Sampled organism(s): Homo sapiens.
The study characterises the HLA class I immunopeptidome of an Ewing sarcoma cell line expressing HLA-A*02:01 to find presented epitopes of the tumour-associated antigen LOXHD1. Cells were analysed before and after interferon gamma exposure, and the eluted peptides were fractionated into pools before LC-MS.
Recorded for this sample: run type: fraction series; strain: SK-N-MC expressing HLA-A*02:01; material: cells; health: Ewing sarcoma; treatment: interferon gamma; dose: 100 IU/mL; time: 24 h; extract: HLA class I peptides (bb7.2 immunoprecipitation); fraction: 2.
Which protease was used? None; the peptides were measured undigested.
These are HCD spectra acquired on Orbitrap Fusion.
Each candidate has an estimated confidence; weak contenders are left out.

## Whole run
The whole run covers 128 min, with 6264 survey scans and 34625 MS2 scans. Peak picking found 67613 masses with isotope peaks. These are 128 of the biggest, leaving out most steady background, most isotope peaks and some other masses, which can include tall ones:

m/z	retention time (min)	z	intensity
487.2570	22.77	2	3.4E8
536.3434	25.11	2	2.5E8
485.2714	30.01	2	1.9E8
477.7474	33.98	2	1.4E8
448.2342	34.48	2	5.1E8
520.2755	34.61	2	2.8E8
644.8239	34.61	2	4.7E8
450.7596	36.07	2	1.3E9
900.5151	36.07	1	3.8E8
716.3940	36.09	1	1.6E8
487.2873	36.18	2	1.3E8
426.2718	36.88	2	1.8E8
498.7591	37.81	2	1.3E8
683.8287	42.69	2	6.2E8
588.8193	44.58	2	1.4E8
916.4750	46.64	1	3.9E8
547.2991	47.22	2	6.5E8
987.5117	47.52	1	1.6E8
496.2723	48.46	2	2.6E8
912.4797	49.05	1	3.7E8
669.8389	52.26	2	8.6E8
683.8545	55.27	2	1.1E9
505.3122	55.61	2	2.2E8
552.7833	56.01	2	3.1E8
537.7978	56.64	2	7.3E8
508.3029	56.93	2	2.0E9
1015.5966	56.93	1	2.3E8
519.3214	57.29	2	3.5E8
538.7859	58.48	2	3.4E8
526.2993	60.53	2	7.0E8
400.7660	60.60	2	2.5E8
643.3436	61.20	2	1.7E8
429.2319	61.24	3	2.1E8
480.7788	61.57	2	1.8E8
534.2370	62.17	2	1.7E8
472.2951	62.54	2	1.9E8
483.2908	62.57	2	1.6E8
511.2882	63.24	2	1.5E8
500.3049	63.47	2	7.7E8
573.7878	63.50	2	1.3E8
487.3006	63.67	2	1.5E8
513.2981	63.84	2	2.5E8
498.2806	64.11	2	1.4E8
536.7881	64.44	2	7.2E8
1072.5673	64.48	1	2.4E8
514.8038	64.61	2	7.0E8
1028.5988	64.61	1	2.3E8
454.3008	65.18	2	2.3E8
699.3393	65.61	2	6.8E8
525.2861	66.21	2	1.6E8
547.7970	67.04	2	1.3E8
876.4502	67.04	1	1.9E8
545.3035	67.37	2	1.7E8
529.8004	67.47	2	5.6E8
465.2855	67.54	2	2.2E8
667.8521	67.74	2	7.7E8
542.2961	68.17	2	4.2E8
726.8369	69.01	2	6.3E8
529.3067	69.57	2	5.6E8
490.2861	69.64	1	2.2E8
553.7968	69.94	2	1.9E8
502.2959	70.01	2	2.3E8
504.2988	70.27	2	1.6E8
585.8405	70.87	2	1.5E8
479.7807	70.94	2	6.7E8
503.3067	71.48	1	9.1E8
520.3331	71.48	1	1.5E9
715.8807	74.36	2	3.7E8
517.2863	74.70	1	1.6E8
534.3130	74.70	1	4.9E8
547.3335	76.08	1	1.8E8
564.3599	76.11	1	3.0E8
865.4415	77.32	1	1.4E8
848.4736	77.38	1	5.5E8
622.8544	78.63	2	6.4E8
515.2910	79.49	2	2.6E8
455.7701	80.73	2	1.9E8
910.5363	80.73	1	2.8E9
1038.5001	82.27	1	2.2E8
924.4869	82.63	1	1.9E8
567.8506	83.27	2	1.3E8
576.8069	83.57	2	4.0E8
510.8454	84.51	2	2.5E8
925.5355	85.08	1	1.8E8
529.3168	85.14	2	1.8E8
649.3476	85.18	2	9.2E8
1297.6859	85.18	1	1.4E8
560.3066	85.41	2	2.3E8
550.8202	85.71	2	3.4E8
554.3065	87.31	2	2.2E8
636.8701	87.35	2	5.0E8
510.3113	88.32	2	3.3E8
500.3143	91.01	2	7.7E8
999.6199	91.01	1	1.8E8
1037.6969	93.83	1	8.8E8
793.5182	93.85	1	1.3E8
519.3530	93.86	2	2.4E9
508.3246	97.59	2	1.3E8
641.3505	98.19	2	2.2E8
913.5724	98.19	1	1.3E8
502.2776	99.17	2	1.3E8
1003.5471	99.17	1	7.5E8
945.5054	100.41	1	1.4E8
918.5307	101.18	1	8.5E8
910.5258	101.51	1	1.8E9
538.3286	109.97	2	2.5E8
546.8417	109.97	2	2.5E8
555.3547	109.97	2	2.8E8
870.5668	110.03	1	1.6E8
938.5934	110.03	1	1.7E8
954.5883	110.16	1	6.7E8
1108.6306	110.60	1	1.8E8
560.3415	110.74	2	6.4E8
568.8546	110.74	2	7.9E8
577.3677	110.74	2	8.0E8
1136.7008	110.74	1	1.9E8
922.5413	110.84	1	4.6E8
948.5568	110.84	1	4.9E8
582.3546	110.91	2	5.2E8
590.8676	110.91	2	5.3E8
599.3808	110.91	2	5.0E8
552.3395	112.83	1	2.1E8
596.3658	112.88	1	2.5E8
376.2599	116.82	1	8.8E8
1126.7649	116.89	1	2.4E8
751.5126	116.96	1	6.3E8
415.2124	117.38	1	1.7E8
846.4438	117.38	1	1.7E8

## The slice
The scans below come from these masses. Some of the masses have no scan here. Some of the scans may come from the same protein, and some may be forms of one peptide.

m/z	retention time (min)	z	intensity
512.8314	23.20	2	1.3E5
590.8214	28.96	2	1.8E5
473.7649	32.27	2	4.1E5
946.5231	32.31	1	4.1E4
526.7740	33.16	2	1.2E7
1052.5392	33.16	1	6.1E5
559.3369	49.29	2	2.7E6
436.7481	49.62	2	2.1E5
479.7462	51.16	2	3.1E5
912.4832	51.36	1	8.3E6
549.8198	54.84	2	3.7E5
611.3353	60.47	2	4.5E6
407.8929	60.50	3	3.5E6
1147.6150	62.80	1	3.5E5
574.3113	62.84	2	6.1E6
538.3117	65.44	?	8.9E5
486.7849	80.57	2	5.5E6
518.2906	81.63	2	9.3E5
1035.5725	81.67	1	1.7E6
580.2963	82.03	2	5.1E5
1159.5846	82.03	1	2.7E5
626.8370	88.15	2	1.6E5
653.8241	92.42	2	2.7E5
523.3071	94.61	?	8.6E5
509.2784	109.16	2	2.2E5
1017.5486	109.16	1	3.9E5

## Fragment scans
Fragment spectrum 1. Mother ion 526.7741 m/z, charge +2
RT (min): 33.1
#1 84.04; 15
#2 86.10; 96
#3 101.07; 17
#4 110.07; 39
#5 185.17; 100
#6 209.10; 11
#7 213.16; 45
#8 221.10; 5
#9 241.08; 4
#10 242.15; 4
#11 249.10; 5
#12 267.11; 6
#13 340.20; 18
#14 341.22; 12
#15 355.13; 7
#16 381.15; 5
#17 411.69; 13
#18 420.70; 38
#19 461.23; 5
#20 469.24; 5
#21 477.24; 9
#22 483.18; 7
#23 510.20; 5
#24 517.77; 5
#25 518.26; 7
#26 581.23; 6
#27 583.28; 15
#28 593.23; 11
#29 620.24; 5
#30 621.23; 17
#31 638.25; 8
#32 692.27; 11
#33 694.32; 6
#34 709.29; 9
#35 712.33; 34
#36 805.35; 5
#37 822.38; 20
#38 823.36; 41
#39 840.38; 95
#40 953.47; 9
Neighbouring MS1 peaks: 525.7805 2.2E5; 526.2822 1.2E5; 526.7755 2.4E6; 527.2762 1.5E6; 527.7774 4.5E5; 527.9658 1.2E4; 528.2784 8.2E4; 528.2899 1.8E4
Proposed peptide: VIQENEHAL
Estimated confidence: almost certain
Source protein: Structural maintenance of chromosomes protein 4 (SMC4, Q9NTJ3)
Matched peaks:
immonium E-H2O: 84.04
immonium L/I: 86.10
immonium Q: 101.07
immonium H: 110.07
a2+: 185.17
int. HA: 209.10
b2+: 213.16
int. IQ: 242.15
int. EH-H2O: 249.10
int. EH: 267.11
y3+: 340.20
b3+: 341.22
int. NEH: 381.15
y7-H2O++: 411.69
y7++: 420.70
b8++: 461.23
y4+: 469.24
y8++: 477.24
int. ENEH: 510.20
prec-H2O++: 517.77
prec-NH3++: 518.26
y5+: 583.28
y6-H2O+: 694.32
y6+: 712.33
y7-H2O+: 822.38
y7-NH3+: 823.36
y7+: 840.38
y8+: 953.47

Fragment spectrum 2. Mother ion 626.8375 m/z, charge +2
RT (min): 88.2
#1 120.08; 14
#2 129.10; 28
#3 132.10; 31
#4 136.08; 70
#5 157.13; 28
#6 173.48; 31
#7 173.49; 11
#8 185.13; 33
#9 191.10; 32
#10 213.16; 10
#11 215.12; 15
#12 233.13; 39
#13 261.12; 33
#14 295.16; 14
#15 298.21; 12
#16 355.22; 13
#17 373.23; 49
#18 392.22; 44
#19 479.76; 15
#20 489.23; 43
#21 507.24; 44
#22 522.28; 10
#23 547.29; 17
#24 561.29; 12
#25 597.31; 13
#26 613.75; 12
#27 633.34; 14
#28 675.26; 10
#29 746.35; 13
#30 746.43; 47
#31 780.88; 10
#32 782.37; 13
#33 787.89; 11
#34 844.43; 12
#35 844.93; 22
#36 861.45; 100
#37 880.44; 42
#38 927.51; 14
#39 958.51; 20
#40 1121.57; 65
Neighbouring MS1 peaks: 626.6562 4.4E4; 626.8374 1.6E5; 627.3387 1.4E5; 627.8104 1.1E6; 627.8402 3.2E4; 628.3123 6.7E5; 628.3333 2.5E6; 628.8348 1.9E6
Proposed peptide: KLMPYLDPYI
Estimated confidence: almost certain
Source protein: Phosphoinositide 3-kinase regulatory subunit 4 (PIK3R4, Q99570)
Matched peaks:
y1+: 132.10
immonium Y: 136.08
int. PY-CO: 233.13
int. PY: 261.12
y2+: 295.16
b3-H2O+: 355.22
b3+: 373.23
y3+: 392.22
b8++: 479.76
y4-H2O+: 489.23
y4+: 507.24
b9++: 561.29
b5+: 633.34
b6+: 746.43
b7-NH3+: 844.43
b7+: 861.45
y7+: 880.44
b8+: 958.51
b9+: 1121.57

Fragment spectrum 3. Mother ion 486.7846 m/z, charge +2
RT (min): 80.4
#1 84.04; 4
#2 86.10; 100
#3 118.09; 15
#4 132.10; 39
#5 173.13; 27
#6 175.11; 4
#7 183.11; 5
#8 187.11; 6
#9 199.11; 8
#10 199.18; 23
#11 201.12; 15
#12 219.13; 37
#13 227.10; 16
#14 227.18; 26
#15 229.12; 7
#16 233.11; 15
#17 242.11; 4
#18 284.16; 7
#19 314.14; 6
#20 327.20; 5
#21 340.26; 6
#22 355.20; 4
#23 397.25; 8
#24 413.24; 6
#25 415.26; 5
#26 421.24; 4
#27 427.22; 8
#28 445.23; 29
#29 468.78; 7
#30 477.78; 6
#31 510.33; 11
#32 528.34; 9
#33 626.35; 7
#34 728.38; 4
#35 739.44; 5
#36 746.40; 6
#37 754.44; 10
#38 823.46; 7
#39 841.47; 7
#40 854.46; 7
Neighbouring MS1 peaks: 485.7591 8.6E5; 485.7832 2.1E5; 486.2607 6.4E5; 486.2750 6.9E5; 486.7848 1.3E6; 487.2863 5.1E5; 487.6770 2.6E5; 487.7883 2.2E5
Proposed peptide: ILISTPESL
Estimated confidence: almost certain
Source protein: Melanoma-associated antigen D1 (MAGED1, Q9Y5V3)
Matched peaks:
immonium E-H2O: 84.04
immonium L/I: 86.10
y1+: 132.10
int. TP: 199.11
a2+: 199.18
y2-H2O+: 201.12
y2+: 219.13
int. PE: 227.10
b2+: 227.18
int. PES: 314.14
b3+: 340.26
int. LIST: 415.26
y4-H2O+: 427.22
y4+: 445.23
prec-H2O++: 477.78
b5-H2O+: 510.33
b5+: 528.34
y7-H2O+: 728.38
y7+: 746.40
b7+: 754.44
b8-H2O+: 823.46
b8+: 841.47

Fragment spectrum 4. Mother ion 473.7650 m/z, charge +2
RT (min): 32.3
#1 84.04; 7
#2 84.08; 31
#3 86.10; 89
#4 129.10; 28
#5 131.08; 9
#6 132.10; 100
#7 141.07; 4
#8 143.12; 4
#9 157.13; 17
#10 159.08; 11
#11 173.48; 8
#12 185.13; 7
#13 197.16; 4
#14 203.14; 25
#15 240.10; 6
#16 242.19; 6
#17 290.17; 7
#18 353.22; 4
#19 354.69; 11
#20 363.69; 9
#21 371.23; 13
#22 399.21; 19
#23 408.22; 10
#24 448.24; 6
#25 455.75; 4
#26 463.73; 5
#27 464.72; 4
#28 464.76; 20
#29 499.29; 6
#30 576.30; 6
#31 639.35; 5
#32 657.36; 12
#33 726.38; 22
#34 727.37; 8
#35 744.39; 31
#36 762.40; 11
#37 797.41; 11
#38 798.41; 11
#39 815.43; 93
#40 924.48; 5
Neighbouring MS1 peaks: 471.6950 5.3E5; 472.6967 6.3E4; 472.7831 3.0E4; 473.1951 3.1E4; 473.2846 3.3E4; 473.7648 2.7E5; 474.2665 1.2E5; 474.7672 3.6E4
Proposed peptide: KLEQGTSAL
Estimated confidence: almost certain
Source protein: MAP7 domain-containing protein 3 (MAP7D3, Q8IWC1)
Matched peaks:
immonium E-H2O: 84.04
immonium K-NH3: 84.08
immonium L/I: 86.10
int. GT-CO: 131.08
y1+: 132.10
int. GT-H2O: 141.07
int. GT: 159.08
y2-H2O+: 185.13
y2+: 203.14
b2+: 242.19
y3+: 290.17
b3-H2O+: 353.22
b7-H2O++: 363.69
b3+: 371.23
b8-H2O++: 399.21
b8++: 408.22
y5+: 448.24
prec-H2O++: 464.76
b4+: 499.29
y6+: 576.30
b6-H2O+: 639.35
b6+: 657.36
b7-H2O+: 726.38
b7+: 744.39
b8-H2O+: 797.41
b8-NH3+: 798.41
b8+: 815.43

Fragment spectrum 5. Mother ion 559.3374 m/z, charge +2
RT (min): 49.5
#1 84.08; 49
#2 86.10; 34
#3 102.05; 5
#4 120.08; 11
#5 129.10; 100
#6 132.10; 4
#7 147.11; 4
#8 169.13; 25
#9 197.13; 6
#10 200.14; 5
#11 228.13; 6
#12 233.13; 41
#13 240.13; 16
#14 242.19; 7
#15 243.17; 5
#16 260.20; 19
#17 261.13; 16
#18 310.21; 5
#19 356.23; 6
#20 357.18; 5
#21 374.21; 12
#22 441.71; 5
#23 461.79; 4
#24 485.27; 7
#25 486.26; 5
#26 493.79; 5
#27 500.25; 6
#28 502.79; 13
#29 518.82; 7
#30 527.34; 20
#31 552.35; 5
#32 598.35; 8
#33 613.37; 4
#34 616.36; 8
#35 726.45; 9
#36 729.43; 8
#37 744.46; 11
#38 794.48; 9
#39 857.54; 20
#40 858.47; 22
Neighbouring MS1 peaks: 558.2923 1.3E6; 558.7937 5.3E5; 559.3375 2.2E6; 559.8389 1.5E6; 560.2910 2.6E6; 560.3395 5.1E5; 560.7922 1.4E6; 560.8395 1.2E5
Proposed peptide: M(+15.99)ILKNIEKI
Estimated confidence: almost certain
Source protein: Proteasome activator complex subunit 3 (PSME3, P61289)
Matched peaks:
immonium K-NH3: 84.08
immonium L/I: 86.10
immonium E: 102.05
y1+: 132.10
b2-CH4SO+: 197.13
int. NI-CO: 200.14
int. NI: 228.13
a2+: 233.13
y2-H2O+: 242.19
y2-NH3+: 243.17
y2+: 260.20
b2+: 261.13
b3-CH4SO+: 310.21
int. LKN: 356.23
int. NIE: 357.18
b3+: 374.21
int. KNIE: 485.27
b8++: 493.79
prec-CH4SO++: 527.34
b5-CH4SO+: 552.35
y5-H2O+: 598.35
y6-H2O+: 726.45
b6+: 729.43
y6+: 744.46
b7-CH4SO+: 794.48
y7+: 857.54
b7+: 858.47

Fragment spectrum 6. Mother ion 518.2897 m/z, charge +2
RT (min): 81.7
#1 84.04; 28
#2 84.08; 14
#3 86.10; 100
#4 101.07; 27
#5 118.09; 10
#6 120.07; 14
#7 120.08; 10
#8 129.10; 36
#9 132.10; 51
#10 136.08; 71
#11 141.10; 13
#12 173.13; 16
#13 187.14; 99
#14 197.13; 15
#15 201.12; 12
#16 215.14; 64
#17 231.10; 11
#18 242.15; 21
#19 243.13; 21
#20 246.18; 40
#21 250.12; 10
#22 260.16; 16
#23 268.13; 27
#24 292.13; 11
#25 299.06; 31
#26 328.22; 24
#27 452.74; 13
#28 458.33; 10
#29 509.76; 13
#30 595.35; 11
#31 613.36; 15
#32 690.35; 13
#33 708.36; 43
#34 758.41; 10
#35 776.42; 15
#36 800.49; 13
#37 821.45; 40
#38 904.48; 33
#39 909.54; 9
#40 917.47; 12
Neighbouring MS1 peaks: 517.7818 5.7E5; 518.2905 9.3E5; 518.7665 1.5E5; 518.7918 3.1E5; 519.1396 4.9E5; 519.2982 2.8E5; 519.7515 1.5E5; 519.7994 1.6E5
Proposed peptide: TILPSTYQI
Estimated confidence: almost certain
Source protein: Phosphoinositide 3-kinase regulatory subunit 4 (PIK3R4, Q99570)
Matched peaks:
immonium Q-NH3: 84.04
immonium L/I: 86.10
immonium Q: 101.07
y1+: 132.10
immonium Y: 136.08
a2+: 187.14
b2-H2O+: 197.13
b2+: 215.14
y2-H2O+: 242.15
y2-NH3+: 243.13
y2+: 260.16
int. YQ: 292.13
b3+: 328.22
b6-H2O+: 595.35
b6+: 613.36
y6-H2O+: 690.35
y6+: 708.36
b7-H2O+: 758.41
b7+: 776.42
y7+: 821.45
b8+: 904.48

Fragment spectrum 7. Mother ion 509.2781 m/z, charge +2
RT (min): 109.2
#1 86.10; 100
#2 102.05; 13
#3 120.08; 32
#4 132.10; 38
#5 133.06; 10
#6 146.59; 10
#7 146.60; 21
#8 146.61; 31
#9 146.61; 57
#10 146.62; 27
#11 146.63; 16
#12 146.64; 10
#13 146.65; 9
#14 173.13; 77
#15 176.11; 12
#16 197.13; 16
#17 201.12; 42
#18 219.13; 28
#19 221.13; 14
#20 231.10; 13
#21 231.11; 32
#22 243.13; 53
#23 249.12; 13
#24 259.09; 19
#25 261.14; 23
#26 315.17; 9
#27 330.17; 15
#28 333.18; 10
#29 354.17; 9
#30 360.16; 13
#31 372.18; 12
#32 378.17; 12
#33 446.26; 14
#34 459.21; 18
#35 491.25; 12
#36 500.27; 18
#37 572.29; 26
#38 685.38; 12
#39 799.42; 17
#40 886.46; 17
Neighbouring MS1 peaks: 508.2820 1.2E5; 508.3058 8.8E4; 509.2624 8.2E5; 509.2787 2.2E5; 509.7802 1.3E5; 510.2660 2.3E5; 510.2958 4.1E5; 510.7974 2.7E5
Proposed peptide: SLEEILNSI
Estimated confidence: almost certain
Source protein: Structural maintenance of chromosomes protein 4 (SMC4, Q9NTJ3)
Matched peaks:
immonium L/I: 86.10
immonium E: 102.05
y1+: 132.10
a2+: 173.13
b2+: 201.12
y2+: 219.13
int. EE-CO: 231.10
int. LE: 243.13
int. EE: 259.09
y3-H2O+: 315.17
b3+: 330.17
y3+: 333.18
int. LEE-H2O: 354.17
int. LEE: 372.18
y4+: 446.26
b4+: 459.21
prec-H2O++: 500.27
b5+: 572.29
b6+: 685.38
b7+: 799.42
b8+: 886.46

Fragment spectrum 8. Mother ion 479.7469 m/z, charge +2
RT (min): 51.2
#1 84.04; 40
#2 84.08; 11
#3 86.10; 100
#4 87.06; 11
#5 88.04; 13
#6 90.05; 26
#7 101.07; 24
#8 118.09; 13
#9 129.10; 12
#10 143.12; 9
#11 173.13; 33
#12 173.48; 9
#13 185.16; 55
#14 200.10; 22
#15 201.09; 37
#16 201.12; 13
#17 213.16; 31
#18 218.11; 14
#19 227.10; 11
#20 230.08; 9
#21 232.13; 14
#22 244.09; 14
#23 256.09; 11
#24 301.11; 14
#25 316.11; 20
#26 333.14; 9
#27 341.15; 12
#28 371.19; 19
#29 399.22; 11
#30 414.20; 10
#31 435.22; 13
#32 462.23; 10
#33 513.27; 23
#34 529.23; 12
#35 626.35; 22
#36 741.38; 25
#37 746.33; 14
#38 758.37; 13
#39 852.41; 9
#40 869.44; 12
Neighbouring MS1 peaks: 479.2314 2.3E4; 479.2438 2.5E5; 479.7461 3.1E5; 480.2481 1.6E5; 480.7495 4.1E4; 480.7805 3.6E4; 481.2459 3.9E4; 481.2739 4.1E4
Proposed peptide: LVADNLDQA
Estimated confidence: almost certain
Source protein: Structural maintenance of chromosomes protein 4 (SMC4, Q9NTJ3)
Matched peaks:
immonium Q-NH3: 84.04
immonium L/I: 86.10
immonium N: 87.06
immonium D: 88.04
y1+: 90.05
immonium Q: 101.07
a2+: 185.16
y2-H2O+: 200.10
y2-NH3+: 201.09
b2+: 213.16
y2+: 218.11
int. DN: 230.08
int. DQ: 244.09
int. ADN: 301.11
y3-NH3+: 316.11
y3+: 333.14
b4+: 399.22
int. ADNL: 414.20
b5+: 513.27
b6+: 626.35
b7+: 741.38
y7+: 746.33
b8-NH3+: 852.41
b8+: 869.44

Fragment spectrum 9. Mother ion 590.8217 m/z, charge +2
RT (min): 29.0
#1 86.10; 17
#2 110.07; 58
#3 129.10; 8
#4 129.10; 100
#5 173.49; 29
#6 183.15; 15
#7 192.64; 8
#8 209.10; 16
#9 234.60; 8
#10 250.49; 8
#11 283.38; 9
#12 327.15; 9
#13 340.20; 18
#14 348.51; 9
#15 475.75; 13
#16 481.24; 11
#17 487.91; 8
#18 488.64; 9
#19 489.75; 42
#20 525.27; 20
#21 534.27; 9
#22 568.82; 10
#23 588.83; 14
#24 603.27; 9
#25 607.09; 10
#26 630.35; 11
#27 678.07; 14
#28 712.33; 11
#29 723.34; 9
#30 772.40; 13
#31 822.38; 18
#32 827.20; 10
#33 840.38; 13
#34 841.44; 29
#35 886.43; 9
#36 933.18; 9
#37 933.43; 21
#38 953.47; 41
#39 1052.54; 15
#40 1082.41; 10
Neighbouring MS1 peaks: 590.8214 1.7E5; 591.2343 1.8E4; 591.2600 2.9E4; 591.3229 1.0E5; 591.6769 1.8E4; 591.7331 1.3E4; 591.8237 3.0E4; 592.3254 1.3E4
Against scan 1, this peptide measures about 128.10 Da heavier. The peaks in common include scan 1's y3+, y6+, y7+ and y8+. Shifted by that mass, divided by the ion's charge: that scan's b8++ to 525.27 (b9++ here).
Proposed peptide: KVIQENEHAL
Estimated confidence: almost certain
Source protein: Structural maintenance of chromosomes protein 4 (SMC4, Q9NTJ3)
Matched peaks:
immonium L/I: 86.10
immonium H: 110.07
int. HA: 209.10
y3+: 340.20
b8-NH3++: 481.24
b8++: 489.75
b9++: 525.27
y6+: 712.33
y7-H2O+: 822.38
y7+: 840.38
b7+: 841.44
y8+: 953.47
y9+: 1052.54

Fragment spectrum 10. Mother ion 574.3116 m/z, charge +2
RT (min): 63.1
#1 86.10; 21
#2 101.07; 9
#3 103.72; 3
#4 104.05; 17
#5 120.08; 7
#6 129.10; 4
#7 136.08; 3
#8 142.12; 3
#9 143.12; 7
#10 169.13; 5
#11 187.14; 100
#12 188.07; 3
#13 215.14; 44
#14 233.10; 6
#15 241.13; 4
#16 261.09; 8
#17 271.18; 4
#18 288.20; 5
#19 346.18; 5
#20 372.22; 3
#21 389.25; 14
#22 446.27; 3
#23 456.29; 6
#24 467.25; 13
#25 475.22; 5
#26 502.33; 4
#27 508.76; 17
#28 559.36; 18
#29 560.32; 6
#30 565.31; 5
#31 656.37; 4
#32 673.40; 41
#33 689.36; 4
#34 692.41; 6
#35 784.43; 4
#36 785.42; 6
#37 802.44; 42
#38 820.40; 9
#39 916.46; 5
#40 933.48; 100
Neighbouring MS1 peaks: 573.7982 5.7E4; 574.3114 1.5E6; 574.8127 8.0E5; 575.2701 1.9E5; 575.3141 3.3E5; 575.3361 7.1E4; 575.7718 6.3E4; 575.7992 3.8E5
Proposed peptide: TLMENGITRL
Estimated confidence: almost certain
Source protein: Phosphoinositide 3-kinase regulatory subunit 4 (PIK3R4, Q99570)
Matched peaks:
immonium L/I: 86.10
immonium M: 104.05
a2+: 187.14
b2+: 215.14
int. ME-CO: 233.10
int. ME: 261.09
y2-NH3+: 271.18
y2+: 288.20
b3+: 346.18
y3-NH3+: 372.22
y3+: 389.25
y8++: 467.25
b4+: 475.22
y4+: 502.33
b9++: 508.76
y5+: 559.36
prec-H2O++: 565.31
y6-NH3+: 656.37
y6+: 673.40
y7-H2O+: 784.43
y7-NH3+: 785.42
y7+: 802.44
y8-NH3+: 916.46
y8+: 933.48

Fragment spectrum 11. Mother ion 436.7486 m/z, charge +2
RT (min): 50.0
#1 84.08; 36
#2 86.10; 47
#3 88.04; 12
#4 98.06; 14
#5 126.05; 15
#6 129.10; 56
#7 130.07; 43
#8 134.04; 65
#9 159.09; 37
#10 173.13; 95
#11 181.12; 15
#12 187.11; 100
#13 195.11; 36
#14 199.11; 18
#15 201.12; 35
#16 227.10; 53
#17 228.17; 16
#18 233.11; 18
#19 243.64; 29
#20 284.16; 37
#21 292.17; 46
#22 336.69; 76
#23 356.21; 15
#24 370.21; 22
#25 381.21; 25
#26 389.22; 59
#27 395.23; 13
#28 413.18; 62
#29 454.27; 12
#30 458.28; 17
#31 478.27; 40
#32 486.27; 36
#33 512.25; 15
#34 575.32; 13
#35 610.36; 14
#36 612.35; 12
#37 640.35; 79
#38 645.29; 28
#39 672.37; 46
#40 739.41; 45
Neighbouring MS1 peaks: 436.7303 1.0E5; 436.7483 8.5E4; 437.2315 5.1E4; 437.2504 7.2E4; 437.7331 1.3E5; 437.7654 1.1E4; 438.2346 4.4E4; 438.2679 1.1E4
Proposed peptide: SIPPPPPPA
Estimated confidence: more likely than not
Not ruled out: SLPPPPPPA (less likely)
I/L variants: identical fragment masses.
Source protein: Structural maintenance of chromosomes protein 4 (SMC4, Q9NTJ3) (or a close relative)
Matched peaks under the best match:
immonium L/I: 86.10
a2+: 173.13
y2+: 187.11
b2+: 201.12
y3+: 284.16
int. PPP: 292.17
y4+: 381.21
int. PPPP: 389.22
b4+: 395.23
y5+: 478.27
int. PPPPP: 486.27
y6+: 575.32
y7+: 672.37

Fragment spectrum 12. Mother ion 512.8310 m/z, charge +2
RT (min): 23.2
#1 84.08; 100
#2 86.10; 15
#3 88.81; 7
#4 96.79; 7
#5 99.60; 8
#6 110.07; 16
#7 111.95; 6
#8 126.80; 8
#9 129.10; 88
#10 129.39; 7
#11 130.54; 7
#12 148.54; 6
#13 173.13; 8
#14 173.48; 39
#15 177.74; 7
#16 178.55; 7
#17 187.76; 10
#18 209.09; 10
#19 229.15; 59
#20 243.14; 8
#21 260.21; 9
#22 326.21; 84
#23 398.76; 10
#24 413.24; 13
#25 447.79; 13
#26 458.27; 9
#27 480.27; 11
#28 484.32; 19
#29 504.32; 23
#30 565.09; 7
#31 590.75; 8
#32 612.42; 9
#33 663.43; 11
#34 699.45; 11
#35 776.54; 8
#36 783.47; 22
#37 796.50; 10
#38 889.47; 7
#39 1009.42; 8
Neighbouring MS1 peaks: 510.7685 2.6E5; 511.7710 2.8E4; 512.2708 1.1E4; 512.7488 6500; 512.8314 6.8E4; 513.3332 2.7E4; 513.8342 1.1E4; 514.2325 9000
Proposed peptide: KLNKKSPPL
Estimated confidence: almost certain
Source protein: C-myc promoter-binding protein (DENND4A, Q7Z401)
Matched peaks:
immonium K-NH3: 84.08
immonium L/I: 86.10
y2+: 229.15
y3+: 326.21
b7++: 398.76
y4+: 413.24
int. NKKS: 458.27
b4+: 484.32
prec-NH3++: 504.32
b5+: 612.42
b6+: 699.45
y7+: 783.47
b7+: 796.50

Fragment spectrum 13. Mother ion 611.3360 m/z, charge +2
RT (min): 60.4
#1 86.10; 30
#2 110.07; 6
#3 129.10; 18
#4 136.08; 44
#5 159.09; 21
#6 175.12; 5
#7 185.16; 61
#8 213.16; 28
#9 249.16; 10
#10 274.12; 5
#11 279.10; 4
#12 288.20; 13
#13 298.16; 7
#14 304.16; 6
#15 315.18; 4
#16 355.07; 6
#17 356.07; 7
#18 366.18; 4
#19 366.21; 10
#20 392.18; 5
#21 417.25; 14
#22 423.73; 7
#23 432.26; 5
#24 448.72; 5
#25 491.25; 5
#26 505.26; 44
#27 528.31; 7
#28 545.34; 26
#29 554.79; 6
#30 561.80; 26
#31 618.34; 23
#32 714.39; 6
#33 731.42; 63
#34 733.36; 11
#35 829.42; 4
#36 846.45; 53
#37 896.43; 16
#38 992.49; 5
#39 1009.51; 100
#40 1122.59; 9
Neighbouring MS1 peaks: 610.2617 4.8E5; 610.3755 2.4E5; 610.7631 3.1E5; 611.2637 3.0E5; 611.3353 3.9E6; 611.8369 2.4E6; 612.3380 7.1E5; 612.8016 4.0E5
Proposed peptide: VLYDWKERL
Estimated confidence: almost certain
Source protein: C-myc promoter-binding protein (DENND4A, Q7Z401)
Matched peaks:
immonium L/I: 86.10
immonium Y: 136.08
immonium W: 159.09
a2+: 185.16
b2+: 213.16
int. YD: 279.10
y2+: 288.20
int. WK: 315.18
y5++: 366.21
int. LYD: 392.18
y3+: 417.25
y6++: 423.73
b4+: 491.25
y7++: 505.26
y4-NH3+: 528.31
y4+: 545.34
y8++: 561.80
y5-NH3+: 714.39
y5+: 731.42
y6-NH3+: 829.42
y6+: 846.45
y7-NH3+: 992.49
y7+: 1009.51
y8+: 1122.59

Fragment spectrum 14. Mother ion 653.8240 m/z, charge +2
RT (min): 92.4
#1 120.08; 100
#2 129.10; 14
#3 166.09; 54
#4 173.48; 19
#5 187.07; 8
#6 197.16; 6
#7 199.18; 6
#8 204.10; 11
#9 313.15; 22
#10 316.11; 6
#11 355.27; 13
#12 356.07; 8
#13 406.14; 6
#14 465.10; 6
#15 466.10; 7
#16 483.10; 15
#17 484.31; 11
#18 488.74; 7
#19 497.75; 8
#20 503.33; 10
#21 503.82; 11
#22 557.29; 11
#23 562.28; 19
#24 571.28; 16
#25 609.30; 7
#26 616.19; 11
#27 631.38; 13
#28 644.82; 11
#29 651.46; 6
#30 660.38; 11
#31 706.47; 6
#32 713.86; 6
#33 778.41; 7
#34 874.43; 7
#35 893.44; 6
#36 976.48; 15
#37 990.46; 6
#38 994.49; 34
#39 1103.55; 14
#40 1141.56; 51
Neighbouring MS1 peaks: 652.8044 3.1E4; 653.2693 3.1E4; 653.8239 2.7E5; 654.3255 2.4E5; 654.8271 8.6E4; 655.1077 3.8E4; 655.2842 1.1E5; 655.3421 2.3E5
Proposed peptide: KLIEFM(+15.99)DTFF
Estimated confidence: almost certain
Source protein: Very long chain fatty acid elongase 5 (ELOVL5, Q9NYP7)
Matched peaks:
immonium F: 120.08
y1+: 166.09
y2+: 313.15
b3+: 355.27
b4+: 484.31
b8-H2O++: 488.74
b8++: 497.75
b9-H2O++: 562.28
b9++: 571.28
b5+: 631.38
prec-H2O++: 644.82
b6+: 778.41
b7+: 893.44
b8-H2O+: 976.48
b8+: 994.49
b9+: 1141.56

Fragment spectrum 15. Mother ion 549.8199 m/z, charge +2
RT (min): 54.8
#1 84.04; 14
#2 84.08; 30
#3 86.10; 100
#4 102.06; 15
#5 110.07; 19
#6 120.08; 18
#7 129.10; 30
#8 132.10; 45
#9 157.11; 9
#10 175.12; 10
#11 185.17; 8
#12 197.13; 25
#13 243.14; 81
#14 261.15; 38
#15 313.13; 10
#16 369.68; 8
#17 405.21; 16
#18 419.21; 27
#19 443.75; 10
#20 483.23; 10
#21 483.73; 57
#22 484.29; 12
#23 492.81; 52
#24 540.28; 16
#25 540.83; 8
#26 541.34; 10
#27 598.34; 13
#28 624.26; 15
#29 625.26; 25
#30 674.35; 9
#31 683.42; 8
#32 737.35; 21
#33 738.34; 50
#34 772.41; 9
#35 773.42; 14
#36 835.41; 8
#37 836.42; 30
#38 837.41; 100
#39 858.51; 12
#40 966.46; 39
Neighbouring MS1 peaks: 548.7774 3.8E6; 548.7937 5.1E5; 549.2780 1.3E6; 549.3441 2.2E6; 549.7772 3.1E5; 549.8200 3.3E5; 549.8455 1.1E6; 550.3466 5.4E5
Proposed peptide: LVHDLFQKV
Estimated confidence: about even
Source protein: Structural maintenance of chromosomes protein 4 (SMC4, Q9NTJ3), if the peptide is right
Matched peaks:
immonium Q-NH3: 84.04
immonium K-NH3: 84.08
immonium L/I: 86.10
immonium H: 110.07
immonium F: 120.08
a2+: 185.17
y7++: 443.75
b7-NH3+: 836.42

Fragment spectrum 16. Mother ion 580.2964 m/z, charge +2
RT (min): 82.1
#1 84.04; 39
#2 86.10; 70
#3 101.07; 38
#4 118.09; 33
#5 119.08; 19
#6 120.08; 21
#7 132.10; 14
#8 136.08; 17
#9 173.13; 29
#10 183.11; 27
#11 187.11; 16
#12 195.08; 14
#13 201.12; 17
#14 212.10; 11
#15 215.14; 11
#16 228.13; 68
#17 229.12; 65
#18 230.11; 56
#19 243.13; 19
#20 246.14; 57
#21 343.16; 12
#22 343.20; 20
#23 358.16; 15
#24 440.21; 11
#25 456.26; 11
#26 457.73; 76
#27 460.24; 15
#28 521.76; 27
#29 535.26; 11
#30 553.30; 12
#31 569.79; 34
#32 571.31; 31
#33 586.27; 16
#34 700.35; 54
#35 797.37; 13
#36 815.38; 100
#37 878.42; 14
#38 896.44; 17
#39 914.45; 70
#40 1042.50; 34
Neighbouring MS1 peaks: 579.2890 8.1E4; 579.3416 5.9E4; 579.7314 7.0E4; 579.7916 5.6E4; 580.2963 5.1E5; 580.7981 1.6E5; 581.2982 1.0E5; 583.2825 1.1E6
Proposed peptide: TQLDLEDVQV
Estimated confidence: almost certain
Source protein: Structural maintenance of chromosomes protein 4 (SMC4, Q9NTJ3)
Matched peaks:
immonium E-H2O: 84.04
immonium L/I: 86.10
immonium Q: 101.07
y1+: 118.09
b2-H2O+: 212.10
int. LE-CO: 215.14
y2-H2O+: 228.13
y2-NH3+: 229.12
b2+: 230.11
int. LE: 243.13
y2+: 246.14
int. DVQ: 343.16
b3+: 343.20
int. DLE: 358.16
b4-H2O+: 440.21
y4+: 460.24
b5-H2O+: 553.30
b5+: 571.31
b6+: 700.35
b7-H2O+: 797.37
b7+: 815.38
b8-H2O+: 896.44
b8+: 914.45
b9+: 1042.50

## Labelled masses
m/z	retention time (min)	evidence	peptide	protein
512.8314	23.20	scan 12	KLNKKSPPL	DENND4A
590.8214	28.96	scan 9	KVIQENEHAL	SMC4
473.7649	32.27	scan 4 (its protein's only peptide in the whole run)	KLEQGTSAL	MAP7D3 (rests on one peptide)
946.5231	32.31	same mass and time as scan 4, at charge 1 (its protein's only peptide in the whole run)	KLEQGTSAL	MAP7D3 (rests on one peptide)
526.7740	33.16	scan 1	VIQENEHAL	SMC4
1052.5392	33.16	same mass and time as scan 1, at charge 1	VIQENEHAL	SMC4
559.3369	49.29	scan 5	M(+15.99)ILKNIEKI	PSME3
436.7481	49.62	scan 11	SIPPPPPPA (I or L uncertain)	SMC4 (or a close relative)
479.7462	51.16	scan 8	LVADNLDQA	SMC4
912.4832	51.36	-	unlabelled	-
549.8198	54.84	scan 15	LVHDLFQKV (uncertain)	SMC4, if the peptide is right
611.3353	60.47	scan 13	VLYDWKERL	DENND4A
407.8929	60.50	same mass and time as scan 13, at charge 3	VLYDWKERL	DENND4A
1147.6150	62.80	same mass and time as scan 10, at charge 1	TLMENGITRL	PIK3R4
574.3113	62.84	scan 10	TLMENGITRL	PIK3R4
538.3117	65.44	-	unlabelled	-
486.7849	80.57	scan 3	ILISTPESL	MAGED1
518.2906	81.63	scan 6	TILPSTYQI	PIK3R4
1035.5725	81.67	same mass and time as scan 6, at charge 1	TILPSTYQI	PIK3R4
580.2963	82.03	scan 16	TQLDLEDVQV	SMC4
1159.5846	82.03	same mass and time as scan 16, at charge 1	TQLDLEDVQV	SMC4
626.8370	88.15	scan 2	KLMPYLDPYI	PIK3R4
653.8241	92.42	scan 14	KLIEFM(+15.99)DTFF	ELOVL5
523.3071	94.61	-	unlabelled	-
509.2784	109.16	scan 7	SLEEILNSI	SMC4
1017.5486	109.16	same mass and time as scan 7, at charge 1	SLEEILNSI	SMC4

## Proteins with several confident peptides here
- Scans 1, 7, 8, 9, 11 and 16: 6 peptides of Structural maintenance of chromosomes protein 4 (SMC4, Q9NTJ3). These scans cover residues 57-72, 391-400, 716-724 and 998-1007 of its 1288 residues. 1 of the peptides could also come from a close relative. Scan 15 may belong here too.
- Scans 2, 6 and 10: 3 peptides of Phosphoinositide 3-kinase regulatory subunit 4 (PIK3R4, Q99570). These scans cover residues 555-564, 694-703 and 927-935 of its 1358 residues.
- Scans 12 and 13: 2 peptides of C-myc promoter-binding protein (DENND4A, Q7Z401). These scans cover residues 105-113 and 1235-1243 of its 1863 residues.